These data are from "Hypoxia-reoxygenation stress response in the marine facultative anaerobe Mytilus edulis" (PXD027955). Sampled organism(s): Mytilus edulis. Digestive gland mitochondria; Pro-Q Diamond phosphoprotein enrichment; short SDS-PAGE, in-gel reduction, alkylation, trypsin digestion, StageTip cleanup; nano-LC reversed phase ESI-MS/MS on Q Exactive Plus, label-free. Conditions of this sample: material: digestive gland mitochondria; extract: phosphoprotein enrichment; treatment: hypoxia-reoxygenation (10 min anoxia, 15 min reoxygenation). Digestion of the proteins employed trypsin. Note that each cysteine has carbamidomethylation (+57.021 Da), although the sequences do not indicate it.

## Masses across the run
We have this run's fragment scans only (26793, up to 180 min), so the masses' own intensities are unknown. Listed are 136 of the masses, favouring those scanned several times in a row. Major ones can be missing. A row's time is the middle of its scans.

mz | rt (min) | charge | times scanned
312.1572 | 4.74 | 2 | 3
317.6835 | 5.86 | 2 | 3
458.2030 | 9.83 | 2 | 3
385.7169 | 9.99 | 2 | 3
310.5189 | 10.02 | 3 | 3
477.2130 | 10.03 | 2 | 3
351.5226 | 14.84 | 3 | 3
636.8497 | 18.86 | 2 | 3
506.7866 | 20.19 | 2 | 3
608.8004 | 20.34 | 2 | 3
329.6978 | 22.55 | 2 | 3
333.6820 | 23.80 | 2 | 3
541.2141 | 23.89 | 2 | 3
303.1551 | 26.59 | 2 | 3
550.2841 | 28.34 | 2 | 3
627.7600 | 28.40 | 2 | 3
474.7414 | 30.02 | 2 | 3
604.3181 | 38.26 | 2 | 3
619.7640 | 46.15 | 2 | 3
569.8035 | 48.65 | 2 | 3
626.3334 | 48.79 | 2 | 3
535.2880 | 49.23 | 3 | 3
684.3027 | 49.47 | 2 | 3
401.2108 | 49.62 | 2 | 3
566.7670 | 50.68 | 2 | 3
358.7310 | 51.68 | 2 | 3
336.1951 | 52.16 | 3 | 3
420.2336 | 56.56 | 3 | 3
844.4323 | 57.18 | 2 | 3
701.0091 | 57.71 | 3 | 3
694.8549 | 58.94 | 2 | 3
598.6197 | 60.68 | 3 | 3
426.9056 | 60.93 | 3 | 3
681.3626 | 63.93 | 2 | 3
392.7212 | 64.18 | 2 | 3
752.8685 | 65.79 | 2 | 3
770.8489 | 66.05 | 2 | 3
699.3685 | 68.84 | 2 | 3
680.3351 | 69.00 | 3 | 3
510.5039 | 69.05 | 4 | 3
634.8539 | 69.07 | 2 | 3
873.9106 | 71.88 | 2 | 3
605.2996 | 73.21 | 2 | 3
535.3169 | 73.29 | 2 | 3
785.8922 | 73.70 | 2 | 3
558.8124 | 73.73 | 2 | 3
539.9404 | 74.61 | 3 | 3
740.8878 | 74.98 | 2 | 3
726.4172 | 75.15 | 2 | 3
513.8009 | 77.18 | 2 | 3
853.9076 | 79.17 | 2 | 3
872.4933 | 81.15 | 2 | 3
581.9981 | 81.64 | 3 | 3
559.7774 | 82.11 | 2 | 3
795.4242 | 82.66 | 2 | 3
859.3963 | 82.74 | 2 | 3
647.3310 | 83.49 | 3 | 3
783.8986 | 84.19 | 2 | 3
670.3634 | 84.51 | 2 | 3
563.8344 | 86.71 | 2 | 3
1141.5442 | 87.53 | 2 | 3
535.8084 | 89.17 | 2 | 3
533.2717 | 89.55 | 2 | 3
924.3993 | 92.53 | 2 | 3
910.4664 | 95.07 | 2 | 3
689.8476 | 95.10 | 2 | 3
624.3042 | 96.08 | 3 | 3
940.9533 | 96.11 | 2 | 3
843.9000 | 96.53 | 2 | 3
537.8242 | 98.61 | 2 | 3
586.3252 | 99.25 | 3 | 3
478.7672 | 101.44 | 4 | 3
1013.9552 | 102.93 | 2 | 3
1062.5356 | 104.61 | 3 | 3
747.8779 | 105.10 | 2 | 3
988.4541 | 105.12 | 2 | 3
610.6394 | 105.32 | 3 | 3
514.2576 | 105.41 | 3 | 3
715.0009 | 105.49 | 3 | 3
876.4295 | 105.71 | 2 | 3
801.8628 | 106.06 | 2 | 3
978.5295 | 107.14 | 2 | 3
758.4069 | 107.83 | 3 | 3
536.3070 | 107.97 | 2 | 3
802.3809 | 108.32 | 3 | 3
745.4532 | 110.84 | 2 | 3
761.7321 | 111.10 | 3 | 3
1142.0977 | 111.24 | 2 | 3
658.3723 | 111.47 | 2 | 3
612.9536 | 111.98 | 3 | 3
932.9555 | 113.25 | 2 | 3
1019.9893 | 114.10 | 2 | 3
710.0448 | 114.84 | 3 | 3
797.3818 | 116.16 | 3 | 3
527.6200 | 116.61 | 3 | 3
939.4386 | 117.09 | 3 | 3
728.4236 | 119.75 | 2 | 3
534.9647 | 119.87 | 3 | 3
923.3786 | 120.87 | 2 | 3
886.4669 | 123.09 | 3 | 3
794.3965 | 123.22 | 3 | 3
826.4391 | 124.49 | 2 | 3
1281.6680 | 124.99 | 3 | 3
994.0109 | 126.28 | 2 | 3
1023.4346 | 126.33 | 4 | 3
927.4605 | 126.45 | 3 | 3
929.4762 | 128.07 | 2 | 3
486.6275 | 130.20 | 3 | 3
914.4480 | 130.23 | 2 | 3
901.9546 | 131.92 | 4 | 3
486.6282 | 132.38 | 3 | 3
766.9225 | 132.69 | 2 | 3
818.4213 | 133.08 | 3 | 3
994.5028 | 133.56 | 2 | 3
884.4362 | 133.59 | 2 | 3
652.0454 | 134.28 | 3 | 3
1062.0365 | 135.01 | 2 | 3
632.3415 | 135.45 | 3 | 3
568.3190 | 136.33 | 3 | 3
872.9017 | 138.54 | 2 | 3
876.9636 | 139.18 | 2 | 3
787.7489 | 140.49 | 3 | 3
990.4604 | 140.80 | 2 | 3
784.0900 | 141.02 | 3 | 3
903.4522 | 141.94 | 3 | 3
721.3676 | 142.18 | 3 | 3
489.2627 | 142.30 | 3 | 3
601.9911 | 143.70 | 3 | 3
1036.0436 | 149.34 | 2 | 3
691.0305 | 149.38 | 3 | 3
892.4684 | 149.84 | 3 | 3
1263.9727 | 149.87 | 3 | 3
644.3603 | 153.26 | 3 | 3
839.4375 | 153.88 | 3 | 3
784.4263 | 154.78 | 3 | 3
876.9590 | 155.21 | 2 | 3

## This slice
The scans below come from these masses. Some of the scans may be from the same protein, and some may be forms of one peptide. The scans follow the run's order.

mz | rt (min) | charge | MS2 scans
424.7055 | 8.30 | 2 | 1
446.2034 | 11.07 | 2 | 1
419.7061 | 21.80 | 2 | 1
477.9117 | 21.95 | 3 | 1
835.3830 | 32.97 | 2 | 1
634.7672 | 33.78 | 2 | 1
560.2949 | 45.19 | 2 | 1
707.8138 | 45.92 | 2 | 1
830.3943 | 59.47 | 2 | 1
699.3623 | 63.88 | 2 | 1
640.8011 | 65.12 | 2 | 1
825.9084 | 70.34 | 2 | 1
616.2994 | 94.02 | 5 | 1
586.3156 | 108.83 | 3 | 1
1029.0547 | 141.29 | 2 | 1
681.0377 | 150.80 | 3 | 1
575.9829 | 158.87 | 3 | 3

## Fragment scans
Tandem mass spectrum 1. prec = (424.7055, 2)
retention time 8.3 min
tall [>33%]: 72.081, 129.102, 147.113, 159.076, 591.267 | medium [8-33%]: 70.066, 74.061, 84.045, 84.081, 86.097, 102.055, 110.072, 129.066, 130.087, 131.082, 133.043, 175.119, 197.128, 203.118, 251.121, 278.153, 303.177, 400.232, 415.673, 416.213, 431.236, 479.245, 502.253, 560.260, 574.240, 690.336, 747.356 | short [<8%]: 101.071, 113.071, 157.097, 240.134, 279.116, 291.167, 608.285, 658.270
Marked peaks:
175.119	y_1
303.177	y_2
431.236	y_3
591.267	y_4
690.336	y_5
747.356	y_6
159.076	b_2
574.240	y_4-NH3
240.134	b_3-H2O
74.061	a_1
131.082	a_2
129.102	GV-CO internal
157.097	GV internal
72.081	immonium V
84.045	immonium Q-NH3
101.071	immonium Q
133.043	immonium C(cam)
Best hit: TGVCQQR
P(correct): 99%
Source protein: Small ribosomal subunit protein mS40 (MEDL_67571, A0A8S3VE35)

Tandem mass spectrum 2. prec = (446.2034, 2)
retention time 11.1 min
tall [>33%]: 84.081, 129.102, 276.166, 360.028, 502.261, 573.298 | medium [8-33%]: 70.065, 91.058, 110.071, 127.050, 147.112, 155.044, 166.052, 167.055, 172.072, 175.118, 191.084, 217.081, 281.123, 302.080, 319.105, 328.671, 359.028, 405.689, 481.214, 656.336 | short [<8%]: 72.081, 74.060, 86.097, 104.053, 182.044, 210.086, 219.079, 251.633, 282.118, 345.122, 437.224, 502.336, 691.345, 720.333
Marked peaks:
175.118	y_1
276.166	y_2
502.261	y_4
251.633	y_4²⁺
573.298	y_5
720.333	y_6
172.072	b_2
319.105	b_3
656.336	y_6-CH4SO
155.044	b_2-NH3
302.080	b_3-NH3
191.084	M(ox)A-CO internal
219.079	M(ox)A internal
70.065	immonium P
74.060	immonium T
104.053	immonium M
Best hit: GNM(ox)APETR
P(correct): 99%
Source protein: Small ribosomal subunit protein mS40 (MEDL_67571, A0A8S3VE35)

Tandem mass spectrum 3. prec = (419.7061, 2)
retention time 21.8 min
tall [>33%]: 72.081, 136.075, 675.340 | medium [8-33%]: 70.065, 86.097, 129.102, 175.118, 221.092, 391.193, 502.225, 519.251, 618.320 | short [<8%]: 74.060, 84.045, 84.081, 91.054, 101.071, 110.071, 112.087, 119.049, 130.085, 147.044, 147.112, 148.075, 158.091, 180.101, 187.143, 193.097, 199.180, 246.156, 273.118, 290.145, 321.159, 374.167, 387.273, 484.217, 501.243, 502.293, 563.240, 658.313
Marked peaks:
175.118	y_1
290.145	y_2
391.193	y_3
519.251	y_4
618.320	y_5
675.340	y_6
221.092	b_2
158.091	y_1-NH3
273.118	y_2-NH3
374.167	y_3-NH3
501.243	y_4-H2O
502.225	y_4-NH3
658.313	y_6-NH3
193.097	a_2
72.081	immonium V
74.060	immonium T
84.045	immonium Q-NH3
101.071	immonium Q
112.087	immonium R-NH3
136.075	immonium Y
Best hit: YGVQTDR
P(correct): 99%
Source protein: CTTN (MEDL_12100, A0A8S3QNT9)

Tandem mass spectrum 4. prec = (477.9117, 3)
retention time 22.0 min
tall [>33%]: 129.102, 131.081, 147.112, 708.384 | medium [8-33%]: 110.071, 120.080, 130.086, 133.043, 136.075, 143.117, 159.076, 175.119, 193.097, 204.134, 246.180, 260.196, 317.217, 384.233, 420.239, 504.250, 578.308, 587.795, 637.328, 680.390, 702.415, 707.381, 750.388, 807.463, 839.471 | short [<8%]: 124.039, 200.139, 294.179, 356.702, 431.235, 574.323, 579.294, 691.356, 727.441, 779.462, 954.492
Marked peaks:
147.112	y_1
204.134	y_2
317.217	y_3
574.323	y_5
702.415	y_6
839.471	y_7
420.239	y_7²⁺
954.492	y_8
587.795	y_10²⁺
637.328	y_11²⁺
159.076	b_2
129.102	y_1-H2O
130.086	y_1-NH3
131.081	a_2
110.071	immonium H
136.075	immonium Y
Best hit: SAVGYDHKEQLGK
P(correct): 99%
Source protein: CTTN (MEDL_12100, A0A8S3QNT9)

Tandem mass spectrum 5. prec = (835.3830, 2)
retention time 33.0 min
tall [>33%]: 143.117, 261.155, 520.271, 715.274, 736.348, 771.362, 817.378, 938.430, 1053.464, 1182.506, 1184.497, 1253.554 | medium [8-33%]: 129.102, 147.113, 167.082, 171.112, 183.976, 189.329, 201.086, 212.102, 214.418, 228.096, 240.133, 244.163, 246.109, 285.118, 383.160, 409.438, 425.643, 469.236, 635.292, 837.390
Marked peaks:
147.113	y_1
261.155	y_2
520.271	y_5
635.292	y_6
736.348	y_7
837.390	y_8
938.430	y_9
1053.464	y_10
1182.506	y_11
1253.554	y_12
171.112	b_2
129.102	y_1-H2O
240.133	b_3-H2O
469.236	b_6-H2O
143.117	a_2
201.086	AE internal
228.096	SGT-H2O internal
246.109	SGT internal
Best hit: GLSGTAEDTTTDSTANK via the M+1 peak
P(correct): 99%
Source protein: SPAG9 (MEDL_18120, A0A8S3R385)

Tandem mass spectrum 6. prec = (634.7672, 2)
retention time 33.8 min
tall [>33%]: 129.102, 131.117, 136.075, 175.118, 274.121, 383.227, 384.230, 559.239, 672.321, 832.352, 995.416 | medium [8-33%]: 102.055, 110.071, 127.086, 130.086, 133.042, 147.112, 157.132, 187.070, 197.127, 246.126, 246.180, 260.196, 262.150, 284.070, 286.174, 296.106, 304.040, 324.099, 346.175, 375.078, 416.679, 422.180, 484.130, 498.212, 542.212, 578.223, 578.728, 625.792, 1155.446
Marked peaks: no ion series assigned
Best hit: none found

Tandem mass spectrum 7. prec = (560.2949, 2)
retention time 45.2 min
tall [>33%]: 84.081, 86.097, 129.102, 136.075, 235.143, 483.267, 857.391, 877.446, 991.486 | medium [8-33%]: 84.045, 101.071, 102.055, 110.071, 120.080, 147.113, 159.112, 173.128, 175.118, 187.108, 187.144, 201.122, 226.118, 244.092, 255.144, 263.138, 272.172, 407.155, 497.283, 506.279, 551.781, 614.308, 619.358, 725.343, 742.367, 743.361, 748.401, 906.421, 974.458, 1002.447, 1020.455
Marked peaks:
175.118	y_1
506.279	y_4
619.358	y_5
748.401	y_6
877.446	y_7
991.486	y_8
614.308	b_5
974.458	y_8-NH3
226.118	b_2-NH3
551.781	precursor-NH3²⁺
84.045	immonium E-H2O
84.081	immonium K-NH3
86.097	immonium L/I
102.055	immonium E
Best hit: KNEELMSLR
P(correct): 99%
Source protein: Uncharacterized protein (MEDL_59639, A0A8S3V066)
Further peaks fit a co-eluting peptide: VYDQMPNPR, charge 2, m/z 560.27; its peaks: b_2 263.138, y_2 272.172, y_4 483.267, y_6 742.367, y_7 857.391, y_8 1020.455

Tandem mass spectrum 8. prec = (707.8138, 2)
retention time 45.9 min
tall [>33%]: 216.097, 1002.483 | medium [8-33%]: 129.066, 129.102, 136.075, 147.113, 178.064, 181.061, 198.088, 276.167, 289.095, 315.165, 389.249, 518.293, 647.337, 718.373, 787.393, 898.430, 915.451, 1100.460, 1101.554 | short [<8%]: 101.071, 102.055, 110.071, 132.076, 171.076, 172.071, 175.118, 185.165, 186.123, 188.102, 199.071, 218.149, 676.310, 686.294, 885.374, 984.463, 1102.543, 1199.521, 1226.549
Marked peaks:
276.167	y_2
389.249	y_3
518.293	y_4
647.337	y_5
718.373	y_6
885.374	y_7
1100.460	y_9
1199.521	y_10
216.097	b_2
315.165	b_3
102.055	y_1-H2O
787.393	y_7-H3PO4
915.451	y_8-H3PO4
1002.483	y_9-H3PO4
1101.554	y_10-H3PO4
198.088	b_2-H2O
199.071	b_2-NH3
188.102	a_2
101.071	immonium Q
Best hit: TNVSQS(ph)AEEIRT
P(correct): 99%
Source protein: Uncharacterized protein (MEDL_67602, A0A8S3VHP3)

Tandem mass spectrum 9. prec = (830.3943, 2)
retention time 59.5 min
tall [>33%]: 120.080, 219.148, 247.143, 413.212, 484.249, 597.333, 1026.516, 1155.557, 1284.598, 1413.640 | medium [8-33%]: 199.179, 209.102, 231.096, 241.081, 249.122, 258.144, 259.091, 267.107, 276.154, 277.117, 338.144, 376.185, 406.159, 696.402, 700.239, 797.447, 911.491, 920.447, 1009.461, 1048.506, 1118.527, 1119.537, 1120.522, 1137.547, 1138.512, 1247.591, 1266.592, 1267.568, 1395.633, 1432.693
Marked peaks:
276.154	y_2
413.212	y_3
484.249	y_4
597.333	y_5
696.402	y_6
797.447	y_7
911.491	y_8
1026.516	y_9
1155.557	y_10
1284.598	y_11
1413.640	y_12
247.143	b_2
376.185	b_3
258.144	y_2-H2O
1137.547	y_10-H2O
1266.592	y_11-H2O
1267.568	y_11-NH3
1395.633	y_12-H2O
219.148	a_2
209.102	AH internal
231.096	EE-CO internal
241.081	EE-H2O internal
249.122	FE-CO internal
259.091	EE internal
267.107	HE internal
277.117	FE internal
338.144	AHE internal
406.159	FEE internal
120.080	immonium F
Best hit: VFEEEDNTVIAHEK
P(correct): 99%
Source protein: Small ribosomal subunit protein mS40 (MEDL_67571, A0A8S3VE35)

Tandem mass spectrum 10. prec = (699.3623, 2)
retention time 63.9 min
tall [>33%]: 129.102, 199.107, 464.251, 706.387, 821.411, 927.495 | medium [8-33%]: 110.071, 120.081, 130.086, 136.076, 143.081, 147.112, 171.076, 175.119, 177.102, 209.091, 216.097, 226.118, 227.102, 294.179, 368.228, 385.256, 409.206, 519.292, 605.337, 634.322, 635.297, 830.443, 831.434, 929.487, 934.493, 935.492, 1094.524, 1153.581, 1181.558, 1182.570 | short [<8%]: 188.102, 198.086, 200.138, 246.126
Marked peaks:
147.112	y_1
519.292	y_4
634.322	y_5
830.443	y_7
927.495	y_8
464.251	y_8²⁺
1153.581	y_10
129.102	y_1-H2O
130.086	y_1-NH3
226.118	b_2-H2O
227.102	b_2-NH3
294.179	PPV internal
409.206	PPVD internal
Best hit: DKPEPPVDLQMK via the M+1 peak
P(correct): 99%
Source protein: NRCAM (MEDL_67310, A0A8S3VFB3)

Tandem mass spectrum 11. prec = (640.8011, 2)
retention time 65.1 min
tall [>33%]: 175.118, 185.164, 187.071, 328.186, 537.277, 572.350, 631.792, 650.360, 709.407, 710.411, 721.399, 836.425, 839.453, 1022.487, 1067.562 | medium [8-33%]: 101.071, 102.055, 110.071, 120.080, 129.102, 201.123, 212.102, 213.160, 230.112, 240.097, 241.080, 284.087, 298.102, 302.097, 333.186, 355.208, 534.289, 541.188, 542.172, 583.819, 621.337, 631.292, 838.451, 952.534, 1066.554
Marked peaks:
175.118	y_1
333.186	y_3
537.277	y_5
650.360	y_6
721.399	y_7
836.425	y_8
1022.487	y_10
240.097	b_2-H2O
241.080	b_2-NH3
298.102	b_3-NH3
541.188	b_5-H2O
542.172	b_5-NH3
101.071	a_1
230.112	a_2
631.292	precursor-H2O²⁺
187.071	EG internal
284.087	GED-H2O internal
302.097	GED internal
102.055	immonium E
120.080	immonium F
631.792	precursor-H2O²⁺ 13C
Best hit: QEGEDAIGFASR via the M+1 peak
P(correct): 90%
Source protein: GPAT3_4 (MEDL_2351, A0A8S3PYT2)

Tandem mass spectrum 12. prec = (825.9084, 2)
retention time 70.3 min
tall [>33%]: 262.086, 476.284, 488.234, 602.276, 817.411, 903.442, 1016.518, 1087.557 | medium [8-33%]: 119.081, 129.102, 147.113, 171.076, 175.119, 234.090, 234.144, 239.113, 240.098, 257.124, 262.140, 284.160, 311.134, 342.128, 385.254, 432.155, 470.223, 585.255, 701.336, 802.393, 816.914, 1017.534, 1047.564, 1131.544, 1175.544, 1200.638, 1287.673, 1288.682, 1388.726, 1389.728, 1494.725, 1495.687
Marked peaks:
147.113	y_1
262.140	y_2
488.234	y_4
602.276	y_5
701.336	y_6
802.393	y_7
903.442	y_8
1016.518	y_9
1087.557	y_10
1200.638	y_11
1287.673	y_12
1388.726	y_13
262.086	b_2
129.102	y_1-H2O
470.223	y_4-H2O
585.255	y_5-NH3
432.155	b_4-H2O
234.090	a_2
342.128	PED internal
1288.682	y_12 13C
1389.728	y_13 13C
Best hit: TCTSLAITTVNPEDK via the M+1 peak
P(correct): 90%
Source protein: 60S ribosomal protein L7a (MEDL_62980, A0A8S3V1V0)

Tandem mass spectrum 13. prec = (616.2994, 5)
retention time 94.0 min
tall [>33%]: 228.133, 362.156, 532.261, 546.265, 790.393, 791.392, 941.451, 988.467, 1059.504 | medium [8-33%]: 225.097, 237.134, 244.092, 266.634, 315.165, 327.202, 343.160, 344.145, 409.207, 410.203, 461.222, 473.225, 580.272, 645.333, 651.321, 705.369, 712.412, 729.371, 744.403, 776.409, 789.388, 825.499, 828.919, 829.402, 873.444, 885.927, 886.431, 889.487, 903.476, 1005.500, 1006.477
Marked peaks: no ion series assigned
Best hit: no reliable match

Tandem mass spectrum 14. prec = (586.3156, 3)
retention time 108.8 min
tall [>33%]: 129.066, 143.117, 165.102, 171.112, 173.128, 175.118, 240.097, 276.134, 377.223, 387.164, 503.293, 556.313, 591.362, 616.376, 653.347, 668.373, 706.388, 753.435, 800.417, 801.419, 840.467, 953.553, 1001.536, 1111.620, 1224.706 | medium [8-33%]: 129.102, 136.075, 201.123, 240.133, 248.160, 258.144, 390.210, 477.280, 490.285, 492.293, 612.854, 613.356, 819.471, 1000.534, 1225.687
Marked peaks:
175.118	y_1
390.210	y_3
503.293	y_4
616.376	y_5
753.435	y_6
377.223	y_6²⁺
840.467	y_7
953.553	y_8
477.280	y_8²⁺
1111.620	y_10
556.313	y_10²⁺
1224.706	y_11
612.854	y_11²⁺
668.373	y_12-NH3²⁺
240.097	b_2-H2O
387.164	b_3-H2O
173.128	LS-CO internal
201.123	LS internal
276.134	QF internal
613.356	y_11²⁺ 13C
Best hit: EQFQLGTLSHILNTR
P(correct): 99%
Source protein: AP-3 complex subunit beta (MEDL_63553, A0A8S3V666)
Further peaks fit a co-eluting peptide: GLSLFYLETK, charge 2, m/z 585.82; its peaks: b_2 171.112, y_2 248.160, b_3 258.144, y_4 490.285, y_5 653.347, y_6 800.417, y_8 1000.534

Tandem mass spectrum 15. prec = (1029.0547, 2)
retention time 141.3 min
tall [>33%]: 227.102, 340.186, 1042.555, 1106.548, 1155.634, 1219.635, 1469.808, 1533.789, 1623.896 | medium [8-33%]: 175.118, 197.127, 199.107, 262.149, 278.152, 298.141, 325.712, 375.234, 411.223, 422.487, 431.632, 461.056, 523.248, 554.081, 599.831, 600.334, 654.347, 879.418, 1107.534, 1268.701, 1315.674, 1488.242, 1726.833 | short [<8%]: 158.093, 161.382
Marked peaks:
175.118	y_1
262.149	y_2
375.234	y_3
879.418	y_7
1106.548	y_9
1219.635	y_10
1533.789	y_13
411.223	b_4
158.093	y_1-NH3
1042.555	y_9-CH4SO
1155.634	y_10-CH4SO
298.141	APE internal
340.186	PEI internal
654.347	PEISNL internal
Best hit: IAPEISNLINLM(ox)ELDISR
P(correct): 90%
Source protein: SCRIB (MEDL_7236, A0A8S3QBG6)

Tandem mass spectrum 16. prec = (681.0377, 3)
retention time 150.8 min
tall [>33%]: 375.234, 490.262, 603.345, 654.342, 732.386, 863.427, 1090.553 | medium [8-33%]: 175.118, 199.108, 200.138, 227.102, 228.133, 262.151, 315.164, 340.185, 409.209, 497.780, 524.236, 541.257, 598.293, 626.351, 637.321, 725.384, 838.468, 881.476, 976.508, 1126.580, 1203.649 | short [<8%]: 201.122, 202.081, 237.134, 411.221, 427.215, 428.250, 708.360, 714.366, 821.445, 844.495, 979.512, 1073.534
Relative to scan 15, the neutral mass is about 16.00 Da lighter. The peaks in common include scan 15's b_4, y_1, y_2 and y_3. Shifted by that mass: that scan's y_7 to 863.427, y_9 to 1090.553.
Marked peaks:
175.118	y_1
262.151	y_2
375.234	y_3
490.262	y_4
603.345	y_5
732.386	y_6
863.427	y_7
976.508	y_8
1090.553	y_9
411.221	b_4
725.384	b_7
838.468	b_8
1073.534	y_9-NH3
708.360	b_7-NH3
821.445	b_8-NH3
199.108	PE-CO internal
200.138	NL-CO internal
201.122	IS internal
202.081	SN internal
227.102	PE internal
228.133	NL internal
315.164	ISN internal
340.185	PEI internal
427.215	PEIS internal
428.250	ISNL internal
541.257	PEISN internal
654.342	PEISNL internal
Best hit: IAPEISNLINLMELDISR
P(correct): 99%
Source protein: SCRIB (MEDL_7236, A0A8S3QBG6)

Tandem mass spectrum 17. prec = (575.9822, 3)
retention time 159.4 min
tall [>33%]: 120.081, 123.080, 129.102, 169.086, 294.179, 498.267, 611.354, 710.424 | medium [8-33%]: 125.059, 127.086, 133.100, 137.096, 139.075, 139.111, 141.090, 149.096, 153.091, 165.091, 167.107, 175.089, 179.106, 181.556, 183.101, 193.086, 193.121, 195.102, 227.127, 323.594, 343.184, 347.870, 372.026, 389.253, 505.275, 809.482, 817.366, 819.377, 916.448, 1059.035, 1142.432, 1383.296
Marked peaks: no ion series assigned
Best hit: no peptide assigned

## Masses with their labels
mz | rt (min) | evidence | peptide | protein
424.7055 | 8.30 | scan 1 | TGVCQQR | Small ribosomal subunit protein mS40 (A0A8S3VE35)
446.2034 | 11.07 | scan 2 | GNM(ox)APETR | Small ribosomal subunit protein mS40 (A0A8S3VE35)
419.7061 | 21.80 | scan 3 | YGVQTDR | CTTN (A0A8S3QNT9)
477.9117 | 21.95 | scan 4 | SAVGYDHKEQLGK | CTTN (A0A8S3QNT9)
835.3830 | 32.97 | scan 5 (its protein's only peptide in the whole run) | GLSGTAEDTTTDSTANK via the M+1 peak | SPAG9 (A0A8S3R385) (rests on one peptide)
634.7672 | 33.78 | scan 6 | unlabelled | -
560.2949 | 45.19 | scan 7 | KNEELMSLR | Uncharacterized protein (A0A8S3V066)
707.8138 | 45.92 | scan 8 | TNVSQS(ph)AEEIRT | Uncharacterized protein (A0A8S3VHP3)
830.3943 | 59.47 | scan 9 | VFEEEDNTVIAHEK | Small ribosomal subunit protein mS40 (A0A8S3VE35)
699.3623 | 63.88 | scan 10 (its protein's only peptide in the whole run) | DKPEPPVDLQMK via the M+1 peak | NRCAM (A0A8S3VFB3) (rests on one peptide)
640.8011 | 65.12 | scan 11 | QEGEDAIGFASR via the M+1 peak | GPAT3_4 (A0A8S3PYT2)
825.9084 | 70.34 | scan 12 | TCTSLAITTVNPEDK via the M+1 peak | 60S ribosomal protein L7a (A0A8S3V1V0)
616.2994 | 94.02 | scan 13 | unlabelled | -
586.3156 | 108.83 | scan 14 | EQFQLGTLSHILNTR | AP-3 complex subunit beta (A0A8S3V666)
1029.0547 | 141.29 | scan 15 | IAPEISNLINLM(ox)ELDISR | SCRIB (A0A8S3QBG6)
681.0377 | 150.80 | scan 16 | IAPEISNLINLMELDISR | SCRIB (A0A8S3QBG6)
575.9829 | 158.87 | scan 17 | unlabelled | -

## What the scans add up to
- Scans 1, 2 and 9: 3 peptides of Small ribosomal subunit protein mS40 (MEDL_67571, A0A8S3VE35). These scans cover residues 50-63, 102-109 and 159-165 of its 189 residues.
- Scans 3 and 4: 2 peptides of CTTN (MEDL_12100, A0A8S3QNT9). These scans cover residues 198-210 and 248-254 of its 441 residues.